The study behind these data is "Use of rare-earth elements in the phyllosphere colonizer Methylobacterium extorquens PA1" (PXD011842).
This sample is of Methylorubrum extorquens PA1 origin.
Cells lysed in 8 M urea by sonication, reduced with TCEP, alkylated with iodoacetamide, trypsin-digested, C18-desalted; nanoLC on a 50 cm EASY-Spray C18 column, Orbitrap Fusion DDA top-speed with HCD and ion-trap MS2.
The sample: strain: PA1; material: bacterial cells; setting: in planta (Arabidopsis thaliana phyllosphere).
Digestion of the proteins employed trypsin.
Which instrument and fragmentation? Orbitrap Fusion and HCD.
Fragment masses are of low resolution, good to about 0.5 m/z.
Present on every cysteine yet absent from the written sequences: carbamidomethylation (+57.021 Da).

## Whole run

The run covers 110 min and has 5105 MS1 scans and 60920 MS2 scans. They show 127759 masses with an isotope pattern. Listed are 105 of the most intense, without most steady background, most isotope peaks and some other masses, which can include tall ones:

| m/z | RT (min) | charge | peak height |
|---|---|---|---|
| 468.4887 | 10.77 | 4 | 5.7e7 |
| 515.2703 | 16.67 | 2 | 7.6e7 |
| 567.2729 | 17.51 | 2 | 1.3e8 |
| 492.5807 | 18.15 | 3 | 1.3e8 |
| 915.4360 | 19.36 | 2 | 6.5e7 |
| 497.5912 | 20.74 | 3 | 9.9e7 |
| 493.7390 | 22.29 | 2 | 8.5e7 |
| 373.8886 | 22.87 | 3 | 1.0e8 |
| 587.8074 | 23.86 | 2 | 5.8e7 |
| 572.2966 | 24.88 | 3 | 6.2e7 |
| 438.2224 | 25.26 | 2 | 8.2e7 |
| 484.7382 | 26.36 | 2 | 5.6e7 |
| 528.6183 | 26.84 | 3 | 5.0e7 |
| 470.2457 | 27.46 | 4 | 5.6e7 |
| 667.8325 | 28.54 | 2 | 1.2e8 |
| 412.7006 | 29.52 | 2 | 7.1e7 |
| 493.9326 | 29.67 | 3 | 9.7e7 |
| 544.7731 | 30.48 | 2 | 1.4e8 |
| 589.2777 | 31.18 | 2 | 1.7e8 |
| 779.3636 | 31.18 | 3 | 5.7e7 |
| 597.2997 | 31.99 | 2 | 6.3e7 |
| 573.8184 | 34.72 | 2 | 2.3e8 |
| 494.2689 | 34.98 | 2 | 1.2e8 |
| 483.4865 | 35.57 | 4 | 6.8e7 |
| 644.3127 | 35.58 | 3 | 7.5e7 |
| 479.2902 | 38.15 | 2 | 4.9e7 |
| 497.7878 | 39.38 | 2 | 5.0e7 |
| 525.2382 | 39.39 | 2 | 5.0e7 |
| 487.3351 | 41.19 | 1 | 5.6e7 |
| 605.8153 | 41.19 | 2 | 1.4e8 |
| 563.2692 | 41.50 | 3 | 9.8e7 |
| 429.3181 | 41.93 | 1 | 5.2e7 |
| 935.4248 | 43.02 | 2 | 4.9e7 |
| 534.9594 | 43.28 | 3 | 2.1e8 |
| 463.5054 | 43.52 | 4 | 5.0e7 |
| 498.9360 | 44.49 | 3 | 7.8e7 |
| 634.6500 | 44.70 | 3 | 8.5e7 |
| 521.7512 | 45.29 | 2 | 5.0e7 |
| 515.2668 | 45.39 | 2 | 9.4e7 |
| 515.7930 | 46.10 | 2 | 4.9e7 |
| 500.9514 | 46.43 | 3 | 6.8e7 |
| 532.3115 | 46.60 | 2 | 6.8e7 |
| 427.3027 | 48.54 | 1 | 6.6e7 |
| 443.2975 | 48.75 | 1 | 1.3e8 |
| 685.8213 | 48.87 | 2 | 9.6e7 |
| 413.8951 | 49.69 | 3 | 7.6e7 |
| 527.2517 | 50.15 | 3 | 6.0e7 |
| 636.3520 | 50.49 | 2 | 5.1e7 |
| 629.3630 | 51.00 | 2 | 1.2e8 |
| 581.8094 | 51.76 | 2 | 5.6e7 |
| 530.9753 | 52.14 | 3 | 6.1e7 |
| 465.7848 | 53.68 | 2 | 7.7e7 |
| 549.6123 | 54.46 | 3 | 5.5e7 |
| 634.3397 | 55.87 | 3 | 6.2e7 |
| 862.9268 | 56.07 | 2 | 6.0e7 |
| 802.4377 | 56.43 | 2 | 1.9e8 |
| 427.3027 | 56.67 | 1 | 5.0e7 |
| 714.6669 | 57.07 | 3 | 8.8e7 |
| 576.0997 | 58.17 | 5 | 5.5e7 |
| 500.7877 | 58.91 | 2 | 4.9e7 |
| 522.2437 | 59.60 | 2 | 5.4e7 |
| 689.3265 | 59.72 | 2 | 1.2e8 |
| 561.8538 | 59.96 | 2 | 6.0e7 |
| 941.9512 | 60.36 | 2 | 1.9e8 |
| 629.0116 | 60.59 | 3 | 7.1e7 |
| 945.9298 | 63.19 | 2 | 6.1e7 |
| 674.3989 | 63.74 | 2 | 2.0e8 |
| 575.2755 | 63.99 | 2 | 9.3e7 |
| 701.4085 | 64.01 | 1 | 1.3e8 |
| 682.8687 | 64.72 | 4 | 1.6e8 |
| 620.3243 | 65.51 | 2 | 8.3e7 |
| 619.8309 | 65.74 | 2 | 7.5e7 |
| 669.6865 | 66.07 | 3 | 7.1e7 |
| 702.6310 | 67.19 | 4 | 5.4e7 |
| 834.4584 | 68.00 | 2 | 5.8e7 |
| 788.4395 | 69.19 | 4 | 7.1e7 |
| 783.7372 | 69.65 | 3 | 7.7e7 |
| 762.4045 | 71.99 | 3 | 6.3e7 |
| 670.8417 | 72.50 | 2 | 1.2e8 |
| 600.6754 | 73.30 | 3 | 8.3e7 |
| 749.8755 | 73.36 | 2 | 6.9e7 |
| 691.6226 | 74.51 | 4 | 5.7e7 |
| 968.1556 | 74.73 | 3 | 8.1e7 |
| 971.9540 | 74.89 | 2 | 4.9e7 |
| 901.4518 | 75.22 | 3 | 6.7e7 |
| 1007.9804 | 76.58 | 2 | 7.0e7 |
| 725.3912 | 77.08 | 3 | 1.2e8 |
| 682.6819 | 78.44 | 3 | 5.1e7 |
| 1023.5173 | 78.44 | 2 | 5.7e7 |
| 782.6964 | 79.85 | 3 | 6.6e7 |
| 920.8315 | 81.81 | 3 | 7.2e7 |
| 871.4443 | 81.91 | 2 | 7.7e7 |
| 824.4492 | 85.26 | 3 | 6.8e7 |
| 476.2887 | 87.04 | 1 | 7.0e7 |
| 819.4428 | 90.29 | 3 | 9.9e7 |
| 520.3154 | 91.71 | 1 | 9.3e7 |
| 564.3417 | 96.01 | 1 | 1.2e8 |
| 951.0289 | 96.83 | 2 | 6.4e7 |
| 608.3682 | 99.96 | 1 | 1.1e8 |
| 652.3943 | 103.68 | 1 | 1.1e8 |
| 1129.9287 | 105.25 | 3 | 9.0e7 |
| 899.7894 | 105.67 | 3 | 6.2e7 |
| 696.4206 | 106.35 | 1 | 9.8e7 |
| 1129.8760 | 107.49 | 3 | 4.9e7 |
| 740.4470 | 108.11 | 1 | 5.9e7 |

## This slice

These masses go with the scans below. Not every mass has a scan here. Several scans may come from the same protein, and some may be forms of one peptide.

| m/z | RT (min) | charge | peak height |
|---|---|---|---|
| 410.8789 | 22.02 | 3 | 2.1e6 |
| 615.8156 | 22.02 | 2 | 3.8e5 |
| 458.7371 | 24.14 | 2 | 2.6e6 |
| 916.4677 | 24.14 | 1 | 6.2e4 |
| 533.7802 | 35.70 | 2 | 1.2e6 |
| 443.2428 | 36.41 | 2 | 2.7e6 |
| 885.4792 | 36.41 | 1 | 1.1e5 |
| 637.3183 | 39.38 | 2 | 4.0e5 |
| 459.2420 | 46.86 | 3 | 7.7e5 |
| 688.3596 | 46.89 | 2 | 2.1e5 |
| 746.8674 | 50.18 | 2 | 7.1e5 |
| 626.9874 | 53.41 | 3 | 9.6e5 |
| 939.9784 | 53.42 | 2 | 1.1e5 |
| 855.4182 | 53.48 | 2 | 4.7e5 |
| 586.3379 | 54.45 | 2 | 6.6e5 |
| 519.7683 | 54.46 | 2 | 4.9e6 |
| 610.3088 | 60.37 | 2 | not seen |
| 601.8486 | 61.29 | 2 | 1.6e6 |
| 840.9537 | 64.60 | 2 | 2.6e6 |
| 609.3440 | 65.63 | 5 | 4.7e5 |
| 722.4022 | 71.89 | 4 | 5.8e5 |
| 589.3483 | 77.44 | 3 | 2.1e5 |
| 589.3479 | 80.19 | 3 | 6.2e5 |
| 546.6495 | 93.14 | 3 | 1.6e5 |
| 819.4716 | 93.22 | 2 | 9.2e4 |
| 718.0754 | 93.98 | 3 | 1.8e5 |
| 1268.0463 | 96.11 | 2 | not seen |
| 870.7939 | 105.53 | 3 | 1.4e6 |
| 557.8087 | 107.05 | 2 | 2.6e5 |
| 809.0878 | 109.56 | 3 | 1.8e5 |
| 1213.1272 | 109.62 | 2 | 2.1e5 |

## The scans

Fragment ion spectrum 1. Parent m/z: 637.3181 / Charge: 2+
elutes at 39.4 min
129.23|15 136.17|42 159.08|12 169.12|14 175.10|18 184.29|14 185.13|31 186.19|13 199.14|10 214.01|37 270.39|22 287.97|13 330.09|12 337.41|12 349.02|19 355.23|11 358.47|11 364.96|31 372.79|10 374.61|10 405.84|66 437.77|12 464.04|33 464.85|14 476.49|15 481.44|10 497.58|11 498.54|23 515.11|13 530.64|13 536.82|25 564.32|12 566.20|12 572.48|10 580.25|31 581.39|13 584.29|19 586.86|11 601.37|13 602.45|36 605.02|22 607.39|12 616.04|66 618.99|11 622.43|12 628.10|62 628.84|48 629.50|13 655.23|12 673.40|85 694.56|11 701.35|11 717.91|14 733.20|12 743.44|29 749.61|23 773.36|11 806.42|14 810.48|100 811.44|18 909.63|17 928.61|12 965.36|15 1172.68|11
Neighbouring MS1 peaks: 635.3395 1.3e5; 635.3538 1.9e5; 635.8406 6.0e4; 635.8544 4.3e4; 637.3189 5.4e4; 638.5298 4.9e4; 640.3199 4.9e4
ID: (+43.01)-ASYVHANEALR - 0.90
Source protein: 2-hydroxyhepta-2,4-diene-1,7-dioate isomerase (BK022_11600, A0A1S1P5R6, Methylorubrum extorquens)
Peak annotations:
| m/z | ion |
|---|---|
| 136.17 | immonium Y |
| 175.10 | y1 |
| 337.41 | y6(2+) or a3 |
| 364.96 | b3 |
| 405.84 | y7(2+) |
| 464.04 | b4 |
| 464.85 | b4 M+1 |
| 536.82 | y9(2+) |
| 580.25 | y10(2+) |
| 601.37 | b5 |
| 602.45 | y5 |
| 628.10 | p-H2O(2+) |
| 673.40 | y6 |
| 810.48 | y7 |
| 811.44 | y7 M+1 |
| 909.63 | y8 |

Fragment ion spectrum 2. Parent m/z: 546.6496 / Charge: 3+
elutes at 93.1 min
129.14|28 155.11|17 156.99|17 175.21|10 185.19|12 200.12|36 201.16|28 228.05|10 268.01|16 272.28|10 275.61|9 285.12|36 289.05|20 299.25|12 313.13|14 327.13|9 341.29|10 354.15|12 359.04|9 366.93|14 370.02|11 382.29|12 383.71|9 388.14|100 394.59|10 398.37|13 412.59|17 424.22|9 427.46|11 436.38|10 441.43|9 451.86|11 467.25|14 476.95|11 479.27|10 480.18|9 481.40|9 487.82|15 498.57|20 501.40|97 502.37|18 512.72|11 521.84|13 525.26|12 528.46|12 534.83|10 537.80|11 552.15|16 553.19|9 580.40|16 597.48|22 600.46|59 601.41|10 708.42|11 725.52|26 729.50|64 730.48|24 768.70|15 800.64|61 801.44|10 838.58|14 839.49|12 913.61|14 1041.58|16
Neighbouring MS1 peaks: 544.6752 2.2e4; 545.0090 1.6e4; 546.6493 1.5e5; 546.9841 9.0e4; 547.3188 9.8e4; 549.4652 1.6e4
ID: GAALNAVQIAEVLVNR - 0.99
Source protein: Aspartate-semialdehyde dehydrogenase (asd, B7KQK4, Methylorubrum extorquens)
Peak annotations:
| m/z | ion |
|---|---|
| 129.14 | b2 |
| 175.21 | y1 |
| 200.12 | b3 |
| 289.05 | y2 |
| 313.13 | b4 |
| 388.14 | y3 |
| 427.46 | b5 |
| 501.40 | y4 |
| 502.37 | y4 M+1 |
| 580.40 | b7-NH3 |
| 597.48 | b7 |
| 600.46 | y5 |
| 601.41 | y5 M+1 |
| 725.52 | b8 |
| 729.50 | y6 |
| 730.48 | y6 M+1 |
| 800.64 | y7 |
| 838.58 | b9 |
| 913.61 | y8 |
| 1041.58 | y9 |

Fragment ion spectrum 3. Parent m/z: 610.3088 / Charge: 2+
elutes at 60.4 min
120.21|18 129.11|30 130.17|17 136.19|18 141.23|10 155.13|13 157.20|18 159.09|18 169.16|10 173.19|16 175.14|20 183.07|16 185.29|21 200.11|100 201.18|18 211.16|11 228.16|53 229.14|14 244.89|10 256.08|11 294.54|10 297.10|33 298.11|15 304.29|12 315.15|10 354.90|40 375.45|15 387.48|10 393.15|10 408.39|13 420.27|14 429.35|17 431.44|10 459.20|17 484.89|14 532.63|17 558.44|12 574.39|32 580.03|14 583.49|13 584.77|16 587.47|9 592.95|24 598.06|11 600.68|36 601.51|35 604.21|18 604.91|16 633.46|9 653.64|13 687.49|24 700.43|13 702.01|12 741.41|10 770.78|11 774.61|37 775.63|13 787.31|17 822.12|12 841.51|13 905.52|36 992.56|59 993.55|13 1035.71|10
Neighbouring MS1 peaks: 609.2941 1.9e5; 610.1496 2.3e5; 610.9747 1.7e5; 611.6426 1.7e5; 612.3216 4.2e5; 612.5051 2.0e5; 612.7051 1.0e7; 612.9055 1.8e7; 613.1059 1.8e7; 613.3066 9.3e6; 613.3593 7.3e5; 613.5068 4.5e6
ID: NLSMSLDLNGR - 0.99
Source protein: 2-hydroxyhepta-2,4-diene-1,7-dioate isomerase (BK022_11600, A0A1S1P5R6, Methylorubrum extorquens)
Peak annotations:
| m/z | ion |
|---|---|
| 157.20 | y1-H2O |
| 175.14 | y1 |
| 200.11 | a2 |
| 211.16 | b2-NH3 |
| 228.16 | b2 |
| 315.15 | b3 |
| 459.20 | y4 |
| 574.39 | y5 |
| 687.49 | y6 |
| 774.61 | y7 |
| 775.63 | y7 M+1 |
| 905.52 | y8 |
| 992.56 | y9 |
| 993.55 | y9 M+1 |

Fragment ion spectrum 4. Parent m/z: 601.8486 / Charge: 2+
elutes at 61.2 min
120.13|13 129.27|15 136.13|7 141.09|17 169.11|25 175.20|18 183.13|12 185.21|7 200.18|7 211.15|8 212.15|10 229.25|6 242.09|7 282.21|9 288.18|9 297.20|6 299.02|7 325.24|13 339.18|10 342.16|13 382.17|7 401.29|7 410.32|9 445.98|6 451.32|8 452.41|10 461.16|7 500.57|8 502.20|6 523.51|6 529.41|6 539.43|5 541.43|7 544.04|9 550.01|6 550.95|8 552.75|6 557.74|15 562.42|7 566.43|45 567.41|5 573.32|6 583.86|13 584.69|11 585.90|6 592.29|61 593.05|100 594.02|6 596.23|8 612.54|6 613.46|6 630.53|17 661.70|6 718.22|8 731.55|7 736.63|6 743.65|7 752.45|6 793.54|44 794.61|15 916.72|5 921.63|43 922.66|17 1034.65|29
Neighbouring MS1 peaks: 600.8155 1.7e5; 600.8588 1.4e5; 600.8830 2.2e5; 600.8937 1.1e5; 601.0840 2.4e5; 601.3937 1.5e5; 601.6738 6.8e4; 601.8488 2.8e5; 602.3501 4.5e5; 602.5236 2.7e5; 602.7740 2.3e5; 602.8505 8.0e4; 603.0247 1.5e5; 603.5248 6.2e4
ID: APLQYTQLLR - 0.99
Source protein: Exodeoxyribonuclease III (BK022_16790, A0A1S1P581, Methylorubrum extorquens)
Peak annotations:
| m/z | ion |
|---|---|
| 136.13 | immonium Y |
| 141.09 | a2 |
| 169.11 | b2 |
| 175.20 | y1 |
| 282.21 | b3 |
| 288.18 | y2 |
| 401.29 | y3 |
| 410.32 | b4 |
| 452.41 | y7-H2O(2+) |
| 529.41 | y4 |
| 566.43 | y9(2+) |
| 573.32 | b5 |
| 593.05 | p-H2O(2+) |
| 612.54 | y5-H2O |
| 630.53 | y5 |
| 793.54 | y6 |
| 794.61 | y6 M+1 |
| 921.63 | y7 |
| 922.66 | y7 M+1 |
| 1034.65 | y8 |

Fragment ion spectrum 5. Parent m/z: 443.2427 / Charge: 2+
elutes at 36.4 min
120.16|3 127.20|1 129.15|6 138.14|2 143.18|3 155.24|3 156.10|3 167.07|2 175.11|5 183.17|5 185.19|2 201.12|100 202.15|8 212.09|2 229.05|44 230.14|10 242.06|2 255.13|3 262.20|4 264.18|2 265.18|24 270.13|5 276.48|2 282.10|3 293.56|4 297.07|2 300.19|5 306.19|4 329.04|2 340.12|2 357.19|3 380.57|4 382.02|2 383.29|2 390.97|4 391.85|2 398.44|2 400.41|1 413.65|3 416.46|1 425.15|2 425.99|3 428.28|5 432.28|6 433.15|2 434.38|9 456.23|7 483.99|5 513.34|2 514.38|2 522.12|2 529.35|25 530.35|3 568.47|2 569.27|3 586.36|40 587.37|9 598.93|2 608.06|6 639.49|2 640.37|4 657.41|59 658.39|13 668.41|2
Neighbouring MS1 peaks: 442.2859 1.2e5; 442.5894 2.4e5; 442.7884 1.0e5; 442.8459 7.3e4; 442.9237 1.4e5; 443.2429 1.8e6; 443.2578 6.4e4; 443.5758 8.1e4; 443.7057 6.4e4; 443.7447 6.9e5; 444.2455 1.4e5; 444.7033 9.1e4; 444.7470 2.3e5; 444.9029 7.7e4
ID: DLAGPGLSR - 0.99
Source protein: 2-hydroxyhepta-2,4-diene-1,7-dioate isomerase (BK022_11600, A0A1S1P5R6, Methylorubrum extorquens)
Peak annotations:
| m/z | ion |
|---|---|
| 175.11 | y1 |
| 201.12 | a2 |
| 229.05 | b2 |
| 262.20 | y2 |
| 265.18 | y5(2+) |
| 282.10 | b3-H2O |
| 300.19 | b3 |
| 357.19 | b4 |
| 432.28 | y4 |
| 433.15 | y4 M+1 |
| 434.38 | p-H2O(2+) |
| 529.35 | y5 |
| 530.35 | y5 M+1 |
| 586.36 | y6 |
| 587.37 | y6 M+1 |
| 640.37 | y7-NH3 |
| 657.41 | y7 |
| 658.39 | y7 M+1 |

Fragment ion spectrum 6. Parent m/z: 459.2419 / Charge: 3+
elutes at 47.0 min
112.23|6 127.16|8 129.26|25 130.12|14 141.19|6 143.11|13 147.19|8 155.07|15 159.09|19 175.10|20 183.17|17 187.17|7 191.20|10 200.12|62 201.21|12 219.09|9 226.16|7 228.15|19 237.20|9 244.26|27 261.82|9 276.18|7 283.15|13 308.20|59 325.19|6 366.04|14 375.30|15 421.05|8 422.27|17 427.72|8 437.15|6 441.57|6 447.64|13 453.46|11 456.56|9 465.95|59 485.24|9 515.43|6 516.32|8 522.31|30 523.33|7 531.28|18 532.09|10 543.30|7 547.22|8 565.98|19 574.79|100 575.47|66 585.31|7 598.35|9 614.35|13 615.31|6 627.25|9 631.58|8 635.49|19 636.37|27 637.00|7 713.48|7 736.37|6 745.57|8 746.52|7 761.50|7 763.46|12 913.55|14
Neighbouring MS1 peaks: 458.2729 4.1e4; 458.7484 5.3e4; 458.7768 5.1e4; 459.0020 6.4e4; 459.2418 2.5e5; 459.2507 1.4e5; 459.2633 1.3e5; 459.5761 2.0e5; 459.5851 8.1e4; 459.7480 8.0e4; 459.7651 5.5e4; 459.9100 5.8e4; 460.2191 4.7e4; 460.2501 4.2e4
ID: NLSMSLDLNGRR - 0.99
Source protein: 2-hydroxyhepta-2,4-diene-1,7-dioate isomerase (BK022_11600, A0A1S1P5R6, Methylorubrum extorquens)
Peak annotations:
| m/z | ion |
|---|---|
| 175.10 | y1 |
| 200.12 | a2 |
| 228.15 | b2 |
| 244.26 | y6(3+) |
| 308.20 | y5(2+) |
| 366.04 | y6(2+) |
| 422.27 | y7(2+) |
| 453.46 | p-H2O(3+) |
| 465.95 | y8(2+) |
| 485.24 | y4-NH3 |
| 531.28 | y9(2+) |
| 574.79 | y10(2+) |
| 598.35 | y5-NH3 |
| 631.58 | y11(2+) |
| 761.50 | b7 |

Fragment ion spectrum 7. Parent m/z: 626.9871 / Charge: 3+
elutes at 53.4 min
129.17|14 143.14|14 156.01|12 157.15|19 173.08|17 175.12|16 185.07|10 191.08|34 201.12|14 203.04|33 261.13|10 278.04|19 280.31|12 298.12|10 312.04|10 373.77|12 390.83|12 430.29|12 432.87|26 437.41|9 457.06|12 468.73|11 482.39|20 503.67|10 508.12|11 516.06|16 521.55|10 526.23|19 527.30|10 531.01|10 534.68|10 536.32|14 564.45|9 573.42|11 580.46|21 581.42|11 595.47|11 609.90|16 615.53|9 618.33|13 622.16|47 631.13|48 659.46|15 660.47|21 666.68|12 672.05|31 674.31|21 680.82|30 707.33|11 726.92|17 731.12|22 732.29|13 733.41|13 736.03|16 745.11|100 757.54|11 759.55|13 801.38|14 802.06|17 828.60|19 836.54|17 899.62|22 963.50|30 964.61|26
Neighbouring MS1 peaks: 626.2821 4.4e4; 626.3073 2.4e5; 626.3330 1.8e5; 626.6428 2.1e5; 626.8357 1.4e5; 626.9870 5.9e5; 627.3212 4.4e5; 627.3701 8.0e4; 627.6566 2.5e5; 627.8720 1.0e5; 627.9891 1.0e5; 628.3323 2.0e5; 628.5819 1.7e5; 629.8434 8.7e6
ID: GLEKPSDHVPVTVELSDG - 0.99
Source protein: Exodeoxyribonuclease III (BK022_16790, A0A1S1P581, Methylorubrum extorquens)
Peak annotations:
| m/z | ion |
|---|---|
| 143.14 | a2 |
| 173.08 | y2-H2O |
| 191.08 | y2 |
| 278.04 | y3 |
| 432.87 | b8(2+) |
| 482.39 | b9(2+) |
| 531.01 | b10(2+) |
| 580.46 | b11(2+) |
| 622.16 | b12-H2O(2+) or b12-NH3(2+) |
| 631.13 | b12(2+) |
| 745.11 | b14(2+) |
| 801.38 | b15(2+) or y8-H2O |
| 963.50 | b9 |

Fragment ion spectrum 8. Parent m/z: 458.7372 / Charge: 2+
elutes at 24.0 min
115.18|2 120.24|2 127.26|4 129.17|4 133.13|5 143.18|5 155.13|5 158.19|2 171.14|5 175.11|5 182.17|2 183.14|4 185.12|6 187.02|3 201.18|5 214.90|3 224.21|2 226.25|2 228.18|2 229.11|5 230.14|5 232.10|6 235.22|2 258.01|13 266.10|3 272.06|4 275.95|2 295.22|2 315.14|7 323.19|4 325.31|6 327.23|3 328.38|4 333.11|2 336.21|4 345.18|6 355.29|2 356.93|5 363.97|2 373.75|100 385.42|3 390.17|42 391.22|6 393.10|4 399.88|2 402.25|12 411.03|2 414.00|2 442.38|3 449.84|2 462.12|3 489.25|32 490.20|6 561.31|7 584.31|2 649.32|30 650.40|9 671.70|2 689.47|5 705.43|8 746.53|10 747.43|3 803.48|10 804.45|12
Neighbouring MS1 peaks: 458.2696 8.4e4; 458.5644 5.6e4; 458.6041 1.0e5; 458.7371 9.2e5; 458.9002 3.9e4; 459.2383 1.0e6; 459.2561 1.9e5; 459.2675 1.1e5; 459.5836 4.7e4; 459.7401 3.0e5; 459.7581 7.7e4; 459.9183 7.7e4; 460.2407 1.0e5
ID: LGPCVGGTR - 0.99
Source protein: 2-hydroxyhepta-2,4-diene-1,7-dioate isomerase (BK022_11600, A0A1S1P5R6, Methylorubrum extorquens)
Peak annotations:
| m/z | ion |
|---|---|
| 143.18 | a2 |
| 171.14 | b2 |
| 175.11 | y1 |
| 315.14 | y3-H2O |
| 333.11 | y3 |
| 373.75 | y7(2+) |
| 390.17 | y4 |
| 391.22 | y4 M+1 |
| 402.25 | y8(2+) |
| 489.25 | y5 |
| 490.20 | y5 M+1 |
| 584.31 | b6 |
| 649.32 | y6 |
| 650.40 | y6 M+1 |
| 746.53 | y7 |
| 747.43 | y7 M+1 |
| 803.48 | y8 |

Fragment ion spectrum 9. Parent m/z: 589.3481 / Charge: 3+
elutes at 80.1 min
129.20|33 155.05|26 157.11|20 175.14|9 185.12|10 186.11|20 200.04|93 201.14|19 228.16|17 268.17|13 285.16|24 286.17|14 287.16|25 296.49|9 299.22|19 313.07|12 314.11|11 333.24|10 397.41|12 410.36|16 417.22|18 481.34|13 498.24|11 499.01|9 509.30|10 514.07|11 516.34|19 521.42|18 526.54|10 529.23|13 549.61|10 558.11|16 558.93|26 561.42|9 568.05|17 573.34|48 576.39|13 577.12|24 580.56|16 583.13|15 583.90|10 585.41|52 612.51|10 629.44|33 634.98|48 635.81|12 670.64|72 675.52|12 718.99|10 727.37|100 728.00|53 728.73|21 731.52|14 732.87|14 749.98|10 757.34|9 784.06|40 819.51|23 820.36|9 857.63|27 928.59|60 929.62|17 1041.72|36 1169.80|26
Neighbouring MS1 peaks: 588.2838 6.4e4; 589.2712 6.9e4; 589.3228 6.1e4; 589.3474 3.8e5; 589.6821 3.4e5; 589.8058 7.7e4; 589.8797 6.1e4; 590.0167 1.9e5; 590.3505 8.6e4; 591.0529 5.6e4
Relative to scan 2, the neutral mass is about 128.10 Da heavier. Shared peaks include scan 2's b3 and b4. Shifted by that mass: scan 2's y2 to 417.22 (y3 here), y3 to 516.34 (y4 here), y4 to 629.44 (y5 here), y5 to 728.73 (y6 here), y6 to 857.63 (y7 here).
ID: GAALNAVQIAEVLVNRK - 0.99
Source protein: Aspartate-semialdehyde dehydrogenase (asd, B7KQK4, Methylorubrum extorquens)
Peak annotations:
| m/z | ion |
|---|---|
| 129.20 | b2 or y1-H2O |
| 200.04 | b3 |
| 285.16 | y2-H2O or a4 |
| 313.07 | b4 |
| 417.22 | y3 |
| 481.34 | b6-NH3 |
| 498.24 | b6 |
| 516.34 | y4 |
| 521.42 | y9(2+) |
| 585.41 | y10(2+) |
| 612.51 | y5-NH3 |
| 629.44 | y5 |
| 634.98 | y11(2+) |
| 670.64 | y12(2+) |
| 675.52 | b14(2+) |
| 727.37 | y13(2+) |
| 728.73 | y6 |
| 784.06 | y14(2+) |
| 819.51 | y15(2+) |
| 857.63 | y7 |
| 928.59 | y8 |
| 929.62 | y8 M+1 |
| 1041.72 | y9 |
| 1169.80 | y10 |

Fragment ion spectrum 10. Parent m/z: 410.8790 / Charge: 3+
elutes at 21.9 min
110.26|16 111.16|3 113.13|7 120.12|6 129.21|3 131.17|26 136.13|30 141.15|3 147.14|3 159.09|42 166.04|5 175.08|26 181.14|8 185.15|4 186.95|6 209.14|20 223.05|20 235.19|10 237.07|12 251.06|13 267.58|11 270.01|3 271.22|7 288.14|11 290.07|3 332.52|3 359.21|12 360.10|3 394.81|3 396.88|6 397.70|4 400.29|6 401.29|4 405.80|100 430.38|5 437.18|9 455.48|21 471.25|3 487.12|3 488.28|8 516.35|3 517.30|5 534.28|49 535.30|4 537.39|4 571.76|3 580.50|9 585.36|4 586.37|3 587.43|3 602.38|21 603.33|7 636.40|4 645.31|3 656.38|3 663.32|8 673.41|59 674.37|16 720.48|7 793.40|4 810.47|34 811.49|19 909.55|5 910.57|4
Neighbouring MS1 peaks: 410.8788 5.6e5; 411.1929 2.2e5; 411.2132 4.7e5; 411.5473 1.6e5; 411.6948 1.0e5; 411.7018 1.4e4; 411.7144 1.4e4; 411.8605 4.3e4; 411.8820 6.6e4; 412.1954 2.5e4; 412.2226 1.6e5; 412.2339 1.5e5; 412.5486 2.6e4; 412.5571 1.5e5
Compared with scan 1, this peptide measures about 43.01 Da lighter. Shared peaks include that scan's y1, y5, y6, y7, y7(2+), y8 and y10(2+).
ID: ASYVHANEALR - 0.99
Source protein: 2-hydroxyhepta-2,4-diene-1,7-dioate isomerase (BK022_11600, A0A1S1P5R6, Methylorubrum extorquens)
Peak annotations:
| m/z | ion |
|---|---|
| 110.26 | immonium H |
| 131.17 | a2 |
| 136.13 | immonium Y |
| 141.15 | b2-H2O |
| 159.09 | b2 |
| 175.08 | y1 |
| 288.14 | y2 |
| 359.21 | y3 |
| 360.10 | y3 M+1 |
| 405.80 | y7(2+) |
| 437.18 | b8(2+) |
| 455.48 | y8(2+) |
| 471.25 | y4-NH3 |
| 488.28 | y4 |
| 580.50 | y10(2+) |
| 602.38 | y5 |
| 603.33 | y5 M+1 |
| 656.38 | y6-NH3 |
| 673.41 | y6 |
| 674.37 | y6 M+1 |
| 793.40 | y7-NH3 |
| 810.47 | y7 |
| 811.49 | y7 M+1 |
| 909.55 | y8 |
| 910.57 | y8 M+1 |

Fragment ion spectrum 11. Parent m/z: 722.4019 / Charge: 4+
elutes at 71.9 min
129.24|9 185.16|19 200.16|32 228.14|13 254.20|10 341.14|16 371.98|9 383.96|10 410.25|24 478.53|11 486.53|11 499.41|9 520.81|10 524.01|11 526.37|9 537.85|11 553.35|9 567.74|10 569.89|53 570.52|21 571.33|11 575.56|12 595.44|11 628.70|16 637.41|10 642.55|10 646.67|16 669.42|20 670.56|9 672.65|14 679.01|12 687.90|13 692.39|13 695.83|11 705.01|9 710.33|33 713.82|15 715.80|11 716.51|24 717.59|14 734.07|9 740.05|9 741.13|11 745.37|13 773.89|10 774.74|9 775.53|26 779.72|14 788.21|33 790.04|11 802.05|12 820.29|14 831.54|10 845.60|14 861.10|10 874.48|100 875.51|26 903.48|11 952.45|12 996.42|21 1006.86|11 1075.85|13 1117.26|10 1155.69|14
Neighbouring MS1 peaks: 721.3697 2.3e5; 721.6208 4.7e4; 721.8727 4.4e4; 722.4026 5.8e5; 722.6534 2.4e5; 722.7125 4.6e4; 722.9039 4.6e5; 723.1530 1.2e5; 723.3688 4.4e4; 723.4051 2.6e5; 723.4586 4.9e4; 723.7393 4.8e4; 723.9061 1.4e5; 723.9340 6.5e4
ID: NIIANPNCSTAQLVVALKPLHEAATIK - 0.90
Source protein: Aspartate-semialdehyde dehydrogenase (asd, B7KQK4, Methylorubrum extorquens)
Peak annotations:
| m/z | ion |
|---|---|
| 200.16 | a2 |
| 228.14 | b2 |
| 341.14 | b3 |
| 526.37 | b5 |
| 695.83 | y13(2+) |
| 740.05 | b14-H2O(2+) |
| 745.37 | y14(2+) |
| 788.21 | y22(3+) |
| 802.05 | y15(2+) |
| 952.45 | y18(2+) |
| 1075.85 | y20(2+) |

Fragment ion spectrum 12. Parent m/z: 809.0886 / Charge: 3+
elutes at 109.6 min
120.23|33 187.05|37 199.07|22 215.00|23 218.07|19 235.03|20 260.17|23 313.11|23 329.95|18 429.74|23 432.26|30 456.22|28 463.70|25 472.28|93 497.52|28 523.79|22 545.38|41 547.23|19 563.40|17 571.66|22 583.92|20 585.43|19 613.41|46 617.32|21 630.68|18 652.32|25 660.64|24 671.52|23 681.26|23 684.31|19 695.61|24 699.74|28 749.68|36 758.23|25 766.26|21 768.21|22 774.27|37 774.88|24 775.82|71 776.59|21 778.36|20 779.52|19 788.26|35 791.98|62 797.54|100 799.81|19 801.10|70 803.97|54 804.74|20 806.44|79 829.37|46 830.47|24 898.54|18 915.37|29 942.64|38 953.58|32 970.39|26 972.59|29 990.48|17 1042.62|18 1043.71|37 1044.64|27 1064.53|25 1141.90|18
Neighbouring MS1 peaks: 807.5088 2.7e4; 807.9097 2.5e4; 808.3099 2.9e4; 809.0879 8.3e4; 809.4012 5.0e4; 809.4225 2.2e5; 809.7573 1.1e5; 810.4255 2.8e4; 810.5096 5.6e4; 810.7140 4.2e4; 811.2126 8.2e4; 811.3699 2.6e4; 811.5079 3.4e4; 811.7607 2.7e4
ID: GCPTFGPLGPWLVTLDEIPDLK - 0.90
Source protein: 2-hydroxyhepta-2,4-diene-1,7-dioate isomerase (BK022_11600, A0A1S1P5R6, Methylorubrum extorquens)
Peak annotations:
| m/z | ion |
|---|---|
| 120.23 | immonium F |
| 218.07 | b2 |
| 260.17 | y2 |
| 472.28 | y4 |
| 563.40 | b5 |
| 585.43 | y5 |
| 829.37 | y7 |
| 942.64 | y8 |
| 1043.71 | y9 |
| 1044.64 | y9 M+1 |

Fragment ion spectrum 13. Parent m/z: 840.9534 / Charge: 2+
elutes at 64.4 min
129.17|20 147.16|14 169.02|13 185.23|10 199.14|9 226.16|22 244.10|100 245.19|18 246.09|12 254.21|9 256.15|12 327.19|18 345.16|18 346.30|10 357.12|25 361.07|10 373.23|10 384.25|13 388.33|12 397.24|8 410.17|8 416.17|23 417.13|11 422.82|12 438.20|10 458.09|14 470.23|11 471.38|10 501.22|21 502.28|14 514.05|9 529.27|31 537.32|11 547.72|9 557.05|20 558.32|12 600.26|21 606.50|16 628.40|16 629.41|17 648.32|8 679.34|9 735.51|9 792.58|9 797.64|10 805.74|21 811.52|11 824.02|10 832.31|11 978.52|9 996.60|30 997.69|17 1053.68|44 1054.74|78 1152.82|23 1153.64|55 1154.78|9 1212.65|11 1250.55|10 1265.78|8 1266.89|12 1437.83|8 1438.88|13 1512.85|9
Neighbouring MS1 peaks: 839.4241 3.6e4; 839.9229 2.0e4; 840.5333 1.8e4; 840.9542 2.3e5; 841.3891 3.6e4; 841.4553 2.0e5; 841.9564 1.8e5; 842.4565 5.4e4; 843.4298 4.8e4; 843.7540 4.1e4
ID: APSCIVGPNDTVILPK - 0.99
Source protein: 2-hydroxyhepta-2,4-diene-1,7-dioate isomerase (BK022_11600, A0A1S1P5R6, Methylorubrum extorquens)
Peak annotations:
| m/z | ion |
|---|---|
| 129.17 | y1-H2O |
| 147.16 | y1 |
| 169.02 | b2 |
| 226.16 | y2-H2O |
| 244.10 | y2 |
| 256.15 | b3 |
| 357.12 | y3 |
| 388.33 | a4 |
| 416.17 | b4 |
| 470.23 | y4 |
| 501.22 | a5 |
| 529.27 | b5 |
| 600.26 | a6 |
| 628.40 | b6 |
| 805.74 | y15(2+) |
| 832.31 | p-H2O(2+) |
| 978.52 | y9-H2O |
| 996.60 | y9 |
| 997.69 | y9 M+1 |
| 1053.68 | y10 |
| 1152.82 | y11 |
| 1265.78 | y12 |
| 1437.83 | b14 |
| 1512.85 | y14 |

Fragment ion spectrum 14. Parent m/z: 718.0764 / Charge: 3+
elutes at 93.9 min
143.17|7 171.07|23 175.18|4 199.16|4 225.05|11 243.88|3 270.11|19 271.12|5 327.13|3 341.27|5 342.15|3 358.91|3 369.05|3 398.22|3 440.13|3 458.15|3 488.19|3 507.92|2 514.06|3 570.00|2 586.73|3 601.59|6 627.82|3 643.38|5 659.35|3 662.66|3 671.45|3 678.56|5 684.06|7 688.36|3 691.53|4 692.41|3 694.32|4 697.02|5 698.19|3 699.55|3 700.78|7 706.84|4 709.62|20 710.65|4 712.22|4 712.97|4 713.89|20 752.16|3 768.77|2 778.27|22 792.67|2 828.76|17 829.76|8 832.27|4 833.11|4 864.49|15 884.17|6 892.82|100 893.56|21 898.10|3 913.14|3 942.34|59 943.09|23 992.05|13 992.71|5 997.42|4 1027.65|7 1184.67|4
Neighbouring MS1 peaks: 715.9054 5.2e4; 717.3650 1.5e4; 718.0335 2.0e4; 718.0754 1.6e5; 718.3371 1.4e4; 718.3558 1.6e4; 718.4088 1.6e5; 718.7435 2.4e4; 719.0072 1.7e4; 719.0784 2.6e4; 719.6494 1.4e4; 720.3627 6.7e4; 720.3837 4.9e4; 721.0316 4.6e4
ID: VAVVGATGNVGREILDILAER - 0.99
Source protein: Aspartate-semialdehyde dehydrogenase (asd, B7KQK4, Methylorubrum extorquens)
Peak annotations:
| m/z | ion |
|---|---|
| 143.17 | a2 |
| 171.07 | b2 |
| 175.18 | y1 |
| 270.11 | b3 |
| 488.19 | y4 |
| 778.27 | y14(2+) |
| 828.76 | y15(2+) |
| 833.11 | b17(2+) |
| 892.82 | y17(2+) |
| 942.34 | y8 or y18(2+) |
| 992.05 | y19(2+) |

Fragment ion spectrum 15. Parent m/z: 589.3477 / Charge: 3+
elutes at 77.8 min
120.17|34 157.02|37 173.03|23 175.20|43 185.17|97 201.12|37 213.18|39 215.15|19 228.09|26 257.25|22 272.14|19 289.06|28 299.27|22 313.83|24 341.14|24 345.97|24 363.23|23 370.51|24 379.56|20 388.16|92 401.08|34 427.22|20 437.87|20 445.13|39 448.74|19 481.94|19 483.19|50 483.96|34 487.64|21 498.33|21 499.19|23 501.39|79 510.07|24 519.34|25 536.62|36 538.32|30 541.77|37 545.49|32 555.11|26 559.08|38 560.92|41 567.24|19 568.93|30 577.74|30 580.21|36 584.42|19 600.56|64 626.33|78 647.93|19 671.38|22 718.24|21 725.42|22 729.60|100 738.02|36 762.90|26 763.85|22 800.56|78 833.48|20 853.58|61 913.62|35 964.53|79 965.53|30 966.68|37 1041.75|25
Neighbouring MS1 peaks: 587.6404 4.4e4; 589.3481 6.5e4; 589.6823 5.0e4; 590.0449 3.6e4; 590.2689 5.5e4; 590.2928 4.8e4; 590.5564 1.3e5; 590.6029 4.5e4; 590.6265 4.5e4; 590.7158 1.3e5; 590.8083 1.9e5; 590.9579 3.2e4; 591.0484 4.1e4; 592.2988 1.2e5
Relative to scan 2, this peptide measures about 128.09 Da heavier. Shared peaks include scan 2's y1, y4, y5, y6, y7, y8 and y9. Moved by the same mass: scan 2's b2 to 257.25 (b3 here), b7 to 725.42 (b8 here), b8 to 853.58 (b9 here), b9 to 966.68 (b10 here).
ID: KGAALNAVQIAEVLVNR - 0.99
Source protein: Aspartate-semialdehyde dehydrogenase (asd, B7KQK4, Methylorubrum extorquens)
Peak annotations:
| m/z | ion |
|---|---|
| 175.20 | y1 |
| 257.25 | b3 |
| 313.83 | b7(2+) |
| 363.23 | b8(2+) |
| 427.22 | b9(2+) |
| 501.39 | y4 |
| 519.34 | b11(2+) |
| 538.32 | b6-NH3 |
| 600.56 | y5 |
| 626.33 | b7 |
| 725.42 | b8 |
| 729.60 | y6 |
| 800.56 | y7 |
| 853.58 | b9 |
| 913.62 | y8 |
| 966.68 | b10 |
| 1041.75 | y9 |

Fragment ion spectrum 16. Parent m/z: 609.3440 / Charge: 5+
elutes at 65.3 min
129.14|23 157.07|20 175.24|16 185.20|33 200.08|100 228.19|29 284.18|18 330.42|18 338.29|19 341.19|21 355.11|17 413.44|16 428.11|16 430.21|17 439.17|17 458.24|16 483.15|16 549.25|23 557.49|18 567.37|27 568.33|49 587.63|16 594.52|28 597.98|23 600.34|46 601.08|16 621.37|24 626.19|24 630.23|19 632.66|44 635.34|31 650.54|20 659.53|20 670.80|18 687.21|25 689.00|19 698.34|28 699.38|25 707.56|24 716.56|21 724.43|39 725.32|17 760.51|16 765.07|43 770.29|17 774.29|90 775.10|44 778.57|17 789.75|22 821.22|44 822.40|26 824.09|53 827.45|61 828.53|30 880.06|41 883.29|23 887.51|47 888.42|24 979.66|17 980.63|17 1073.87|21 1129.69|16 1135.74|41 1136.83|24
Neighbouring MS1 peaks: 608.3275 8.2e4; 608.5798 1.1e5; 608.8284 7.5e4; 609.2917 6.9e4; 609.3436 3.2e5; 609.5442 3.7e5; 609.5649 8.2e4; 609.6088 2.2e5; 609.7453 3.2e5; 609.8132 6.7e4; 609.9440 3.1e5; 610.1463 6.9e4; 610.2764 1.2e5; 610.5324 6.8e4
Compared with scan 11, the neutral mass is about 156.11 Da heavier. Shared peaks include that scan's b2 and b3. Shifted by that mass, divided by the ion's charge: that scan's y13(2+) to 774.29 (y14(2+) here), y15(2+) to 880.06 (y16(2+) here).
ID: NIIANPNCSTAQLVVALKPLHEAATIKR - 0.99
Source protein: Aspartate-semialdehyde dehydrogenase (asd, B7KQK4, Methylorubrum extorquens)
Peak annotations:
| m/z | ion |
|---|---|
| 157.07 | y1-H2O |
| 175.24 | y1 |
| 200.08 | a2 |
| 228.19 | b2 |
| 330.42 | y6(2+) |
| 341.19 | b3 |
| 568.33 | y10(2+) |
| 632.66 | y11(2+) |
| 659.53 | y6 |
| 687.21 | y19(3+) |
| 689.00 | y12(2+) |
| 724.43 | y13(2+) |
| 774.29 | y14(2+) |
| 880.06 | y16(2+) |
| 979.66 | y18(2+) |
| 1073.87 | y20(2+) |
| 1135.74 | y10 |
| 1136.83 | y10 M+1 |

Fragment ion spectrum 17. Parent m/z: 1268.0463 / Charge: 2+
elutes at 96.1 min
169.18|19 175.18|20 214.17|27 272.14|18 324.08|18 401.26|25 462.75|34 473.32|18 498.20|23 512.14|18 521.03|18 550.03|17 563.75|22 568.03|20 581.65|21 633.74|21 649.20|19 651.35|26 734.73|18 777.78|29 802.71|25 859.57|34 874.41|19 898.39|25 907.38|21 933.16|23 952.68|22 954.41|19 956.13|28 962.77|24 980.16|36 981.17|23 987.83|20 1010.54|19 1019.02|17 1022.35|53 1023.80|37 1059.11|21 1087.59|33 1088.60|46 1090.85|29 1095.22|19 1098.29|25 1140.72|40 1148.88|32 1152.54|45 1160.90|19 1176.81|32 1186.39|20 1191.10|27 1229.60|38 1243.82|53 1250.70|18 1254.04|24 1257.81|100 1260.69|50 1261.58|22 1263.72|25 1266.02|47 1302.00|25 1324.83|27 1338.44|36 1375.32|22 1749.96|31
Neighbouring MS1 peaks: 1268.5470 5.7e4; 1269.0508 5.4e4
ID: ACEPSAGLYTFWDYQAGCWPR - 0.90
Source protein: Exodeoxyribonuclease III (BK022_16790, A0A1S1P581, Methylorubrum extorquens)
Peak annotations:
| m/z | ion |
|---|---|
| 175.18 | y1 |
| 214.17 | b2-H2O |
| 272.14 | y2 |
| 874.41 | y7 |
| 1152.54 | y9 |
| 1338.44 | y10 |
| 1749.96 | y13 |

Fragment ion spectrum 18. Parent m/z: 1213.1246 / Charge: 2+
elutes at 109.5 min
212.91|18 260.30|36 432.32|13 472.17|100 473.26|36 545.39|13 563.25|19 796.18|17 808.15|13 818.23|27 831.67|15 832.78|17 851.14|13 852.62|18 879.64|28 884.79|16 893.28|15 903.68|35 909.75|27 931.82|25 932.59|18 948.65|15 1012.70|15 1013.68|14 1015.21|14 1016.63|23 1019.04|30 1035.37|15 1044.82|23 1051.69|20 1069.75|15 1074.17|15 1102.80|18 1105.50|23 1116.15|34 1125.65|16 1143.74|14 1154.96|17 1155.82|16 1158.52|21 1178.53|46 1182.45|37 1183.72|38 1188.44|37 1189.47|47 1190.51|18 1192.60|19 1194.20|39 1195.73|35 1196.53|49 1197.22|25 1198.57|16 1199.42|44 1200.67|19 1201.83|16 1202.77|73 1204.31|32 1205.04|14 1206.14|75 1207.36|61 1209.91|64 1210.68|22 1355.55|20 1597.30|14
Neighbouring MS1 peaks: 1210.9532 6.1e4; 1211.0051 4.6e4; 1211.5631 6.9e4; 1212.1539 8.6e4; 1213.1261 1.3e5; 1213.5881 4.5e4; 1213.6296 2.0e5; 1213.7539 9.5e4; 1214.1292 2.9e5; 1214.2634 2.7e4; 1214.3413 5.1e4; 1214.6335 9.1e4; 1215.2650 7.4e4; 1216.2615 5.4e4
The same neutral mass as scan 12, at another charge and at about the same time. Shared peaks include that scan's b5, y2 and y4.
ID: GCPTFGPLGPWLVTLDEIPDLK - 0.60
Source protein: 2-hydroxyhepta-2,4-diene-1,7-dioate isomerase (BK022_11600, A0A1S1P5R6, Methylorubrum extorquens), if the peptide is right
Peak annotations:
| m/z | ion |
|---|---|
| 260.30 | y2 |
| 472.17 | y4 |
| 473.26 | y4 M+1 |
| 545.39 | b5-H2O |
| 563.25 | b5 |
| 903.68 | y16(2+) |
| 1125.65 | y10-NH3 |
| 1204.31 | p-H2O(2+) |

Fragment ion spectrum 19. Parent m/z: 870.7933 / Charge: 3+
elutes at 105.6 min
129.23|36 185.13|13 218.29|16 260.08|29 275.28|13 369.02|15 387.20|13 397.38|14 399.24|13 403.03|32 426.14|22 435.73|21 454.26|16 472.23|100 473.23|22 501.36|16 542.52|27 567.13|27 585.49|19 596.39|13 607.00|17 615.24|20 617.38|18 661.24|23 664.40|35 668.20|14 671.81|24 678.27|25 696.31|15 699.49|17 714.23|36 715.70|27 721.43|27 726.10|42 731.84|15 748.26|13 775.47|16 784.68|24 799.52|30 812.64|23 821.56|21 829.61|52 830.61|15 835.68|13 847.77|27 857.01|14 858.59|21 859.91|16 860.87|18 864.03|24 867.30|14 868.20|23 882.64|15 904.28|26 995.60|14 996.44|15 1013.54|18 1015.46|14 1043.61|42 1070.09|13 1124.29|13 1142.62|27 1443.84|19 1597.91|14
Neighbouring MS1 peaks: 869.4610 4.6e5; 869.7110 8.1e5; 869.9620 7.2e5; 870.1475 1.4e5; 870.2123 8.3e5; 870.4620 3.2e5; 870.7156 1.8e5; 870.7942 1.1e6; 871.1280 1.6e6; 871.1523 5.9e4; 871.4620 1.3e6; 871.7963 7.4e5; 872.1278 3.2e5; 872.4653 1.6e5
Relative to scan 12, the neutral mass is about 185.11 Da heavier. Recurring here: scan 12's y2, y4, y7 and y9. Moved by the same mass: scan 12's b2 to 403.03 (b4 here), b5 to 748.26 (b7 here).
ID: GKGCPTFGPLGPWLVTLDEIPDLK - 0.99
Source protein: 2-hydroxyhepta-2,4-diene-1,7-dioate isomerase (BK022_11600, A0A1S1P5R6, Methylorubrum extorquens)
Peak annotations:
| m/z | ion |
|---|---|
| 129.23 | y1-H2O |
| 260.08 | y2 |
| 403.03 | b4 |
| 454.26 | y4-H2O |
| 472.23 | y4 |
| 473.23 | y4 M+1 |
| 585.49 | b12(2+) or y5 |
| 678.27 | b13(2+) |
| 696.31 | y6-H2O |
| 714.23 | y6 |
| 721.43 | y12(2+) |
| 726.10 | b14-H2O(2+) |
| 748.26 | b7 |
| 775.47 | b15-H2O(2+) |
| 784.68 | b15(2+) |
| 829.61 | y7 |
| 830.61 | y7 M+1 |
| 882.64 | b17-H2O(2+) |
| 1013.54 | b19(2+) |
| 1015.46 | b10 |
| 1043.61 | y9 |
| 1070.09 | b20(2+) |
| 1142.62 | y10 |

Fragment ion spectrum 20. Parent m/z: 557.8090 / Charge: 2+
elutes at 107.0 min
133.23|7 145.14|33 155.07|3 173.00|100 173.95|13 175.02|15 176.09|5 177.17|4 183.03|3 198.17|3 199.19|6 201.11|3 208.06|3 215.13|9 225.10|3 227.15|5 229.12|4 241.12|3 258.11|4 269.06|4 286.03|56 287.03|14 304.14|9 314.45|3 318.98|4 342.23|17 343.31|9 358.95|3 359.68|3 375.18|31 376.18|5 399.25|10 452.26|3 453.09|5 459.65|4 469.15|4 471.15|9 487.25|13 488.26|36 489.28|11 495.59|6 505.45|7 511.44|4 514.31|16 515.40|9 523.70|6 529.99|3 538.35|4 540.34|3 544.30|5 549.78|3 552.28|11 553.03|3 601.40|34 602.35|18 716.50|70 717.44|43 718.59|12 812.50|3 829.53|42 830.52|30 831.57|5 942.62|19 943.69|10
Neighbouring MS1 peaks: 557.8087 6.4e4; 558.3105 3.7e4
ID: (+43.01)-EILDILAER - 0.90
Source protein: Aspartate-semialdehyde dehydrogenase (asd, B7KQK4, Methylorubrum extorquens)
Peak annotations:
| m/z | ion |
|---|---|
| 145.14 | a1 |
| 173.00 | b1 |
| 175.02 | y1 |
| 258.11 | a2 |
| 286.03 | b2 |
| 304.14 | y2 |
| 375.18 | y3 |
| 376.18 | y3 M+1 |
| 399.25 | b3 |
| 488.26 | y4 |
| 489.28 | y4 M+1 |
| 514.31 | b4 |
| 601.40 | y5 |
| 716.50 | y6 |
| 812.50 | y7-NH3 |
| 829.53 | y7 |
| 942.62 | y8 |
| 943.69 | y8 M+1 |

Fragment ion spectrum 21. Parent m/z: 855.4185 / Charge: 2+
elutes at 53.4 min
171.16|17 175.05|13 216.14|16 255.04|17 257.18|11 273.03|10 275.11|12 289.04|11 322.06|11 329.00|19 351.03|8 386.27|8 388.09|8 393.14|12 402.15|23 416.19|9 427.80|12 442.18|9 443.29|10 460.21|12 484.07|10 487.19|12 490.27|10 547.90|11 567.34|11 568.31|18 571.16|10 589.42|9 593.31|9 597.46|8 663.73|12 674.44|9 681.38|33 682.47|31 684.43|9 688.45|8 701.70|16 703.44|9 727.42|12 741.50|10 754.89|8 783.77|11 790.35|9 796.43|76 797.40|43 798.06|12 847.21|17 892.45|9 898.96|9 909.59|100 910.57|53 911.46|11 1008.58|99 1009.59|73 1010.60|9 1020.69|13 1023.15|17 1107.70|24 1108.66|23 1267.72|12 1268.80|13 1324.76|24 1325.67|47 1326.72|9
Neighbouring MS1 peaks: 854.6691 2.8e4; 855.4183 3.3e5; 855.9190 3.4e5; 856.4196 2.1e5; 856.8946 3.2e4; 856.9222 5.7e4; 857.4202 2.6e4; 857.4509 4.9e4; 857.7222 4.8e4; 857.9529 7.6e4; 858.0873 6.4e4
ID: IGSQGCVVIDNSSAFR - 0.99
Source protein: Aspartate-semialdehyde dehydrogenase (asd, B7KQK4, Methylorubrum extorquens)
Peak annotations:
| m/z | ion |
|---|---|
| 171.16 | b2 |
| 175.05 | y1 |
| 386.27 | b4 |
| 393.14 | y3 |
| 443.29 | b5 |
| 567.34 | y5 |
| 674.44 | a7 |
| 681.38 | y6 |
| 684.43 | b7-H2O |
| 796.43 | y7 |
| 797.40 | y7 M+1 |
| 892.45 | y8-NH3 |
| 909.59 | y8 |
| 910.57 | y8 M+1 |
| 1008.58 | y9 |
| 1009.59 | y9 M+1 |
| 1107.70 | y10 |
| 1267.72 | y11 |
| 1324.76 | y12 |

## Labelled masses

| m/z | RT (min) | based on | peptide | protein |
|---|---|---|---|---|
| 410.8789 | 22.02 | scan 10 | ASYVHANEALR | 2-hydroxyhepta-2,4-diene-1,7-dioate isomerase (A0A1S1P5R6) |
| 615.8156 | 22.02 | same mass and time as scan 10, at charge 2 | ASYVHANEALR | 2-hydroxyhepta-2,4-diene-1,7-dioate isomerase (A0A1S1P5R6) |
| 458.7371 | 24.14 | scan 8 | LGPCVGGTR | 2-hydroxyhepta-2,4-diene-1,7-dioate isomerase (A0A1S1P5R6) |
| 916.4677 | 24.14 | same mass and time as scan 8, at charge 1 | LGPCVGGTR | 2-hydroxyhepta-2,4-diene-1,7-dioate isomerase (A0A1S1P5R6) |
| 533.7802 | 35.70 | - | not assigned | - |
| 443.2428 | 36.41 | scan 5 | DLAGPGLSR | 2-hydroxyhepta-2,4-diene-1,7-dioate isomerase (A0A1S1P5R6) |
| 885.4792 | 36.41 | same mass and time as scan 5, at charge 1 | DLAGPGLSR | 2-hydroxyhepta-2,4-diene-1,7-dioate isomerase (A0A1S1P5R6) |
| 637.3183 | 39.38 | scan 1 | (+43.01)-ASYVHANEALR | 2-hydroxyhepta-2,4-diene-1,7-dioate isomerase (A0A1S1P5R6) |
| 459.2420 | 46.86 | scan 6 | NLSMSLDLNGRR | 2-hydroxyhepta-2,4-diene-1,7-dioate isomerase (A0A1S1P5R6) |
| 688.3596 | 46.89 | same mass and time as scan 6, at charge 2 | NLSMSLDLNGRR | 2-hydroxyhepta-2,4-diene-1,7-dioate isomerase (A0A1S1P5R6) |
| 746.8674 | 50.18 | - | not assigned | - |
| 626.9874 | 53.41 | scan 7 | GLEKPSDHVPVTVELSDG | Exodeoxyribonuclease III (A0A1S1P581) |
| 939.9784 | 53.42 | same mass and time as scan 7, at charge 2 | GLEKPSDHVPVTVELSDG | Exodeoxyribonuclease III (A0A1S1P581) |
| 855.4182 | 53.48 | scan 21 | IGSQGCVVIDNSSAFR | asd |
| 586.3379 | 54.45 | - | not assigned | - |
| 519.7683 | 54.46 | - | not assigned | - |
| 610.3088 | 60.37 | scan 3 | NLSMSLDLNGR | 2-hydroxyhepta-2,4-diene-1,7-dioate isomerase (A0A1S1P5R6) |
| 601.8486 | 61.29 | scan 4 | APLQYTQLLR | Exodeoxyribonuclease III (A0A1S1P581) |
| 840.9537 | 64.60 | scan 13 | APSCIVGPNDTVILPK | 2-hydroxyhepta-2,4-diene-1,7-dioate isomerase (A0A1S1P5R6) |
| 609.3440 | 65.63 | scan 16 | NIIANPNCSTAQLVVALKPLHEAATIKR | asd |
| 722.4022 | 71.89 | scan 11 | NIIANPNCSTAQLVVALKPLHEAATIK | asd |
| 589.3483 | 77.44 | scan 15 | KGAALNAVQIAEVLVNR | asd |
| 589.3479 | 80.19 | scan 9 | GAALNAVQIAEVLVNRK | asd |
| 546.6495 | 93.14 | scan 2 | GAALNAVQIAEVLVNR | asd |
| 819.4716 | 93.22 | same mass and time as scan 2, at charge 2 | GAALNAVQIAEVLVNR | asd |
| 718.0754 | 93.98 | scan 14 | VAVVGATGNVGREILDILAER | asd |
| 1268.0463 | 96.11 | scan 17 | ACEPSAGLYTFWDYQAGCWPR | Exodeoxyribonuclease III (A0A1S1P581) |
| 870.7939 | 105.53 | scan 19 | GKGCPTFGPLGPWLVTLDEIPDLK | 2-hydroxyhepta-2,4-diene-1,7-dioate isomerase (A0A1S1P5R6) |
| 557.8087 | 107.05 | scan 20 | (+43.01)-EILDILAER | asd |
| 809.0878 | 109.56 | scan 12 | GCPTFGPLGPWLVTLDEIPDLK | 2-hydroxyhepta-2,4-diene-1,7-dioate isomerase (A0A1S1P5R6) |
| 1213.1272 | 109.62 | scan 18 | GCPTFGPLGPWLVTLDEIPDLK (uncertain) | 2-hydroxyhepta-2,4-diene-1,7-dioate isomerase (A0A1S1P5R6), if the peptide is right |

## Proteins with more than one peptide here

- Scans 1, 3, 5, 6, 8, 10, 12, 13 and 19: 8 peptides of 2-hydroxyhepta-2,4-diene-1,7-dioate isomerase (BK022_11600, A0A1S1P5R6, Methylorubrum extorquens). These scans cover residues 32-40, 63-71, 101-116, 135-145 and 172-207 of its 294 residues. Scan 18 may belong here too.
- Scans 2, 9, 11, 14, 15, 16, 20 and 21: 8 peptides of Aspartate-semialdehyde dehydrogenase (asd, B7KQK4, Methylorubrum extorquens). These scans cover residues 5-25, 84-99, 123-150 and 318-335 of its 344 residues.
- Scans 4, 7 and 17: 3 peptides of Exodeoxyribonuclease III (BK022_16790, A0A1S1P581, Methylorubrum extorquens). These scans cover residues 71-80, 197-217 and 247-264 of its 264 residues.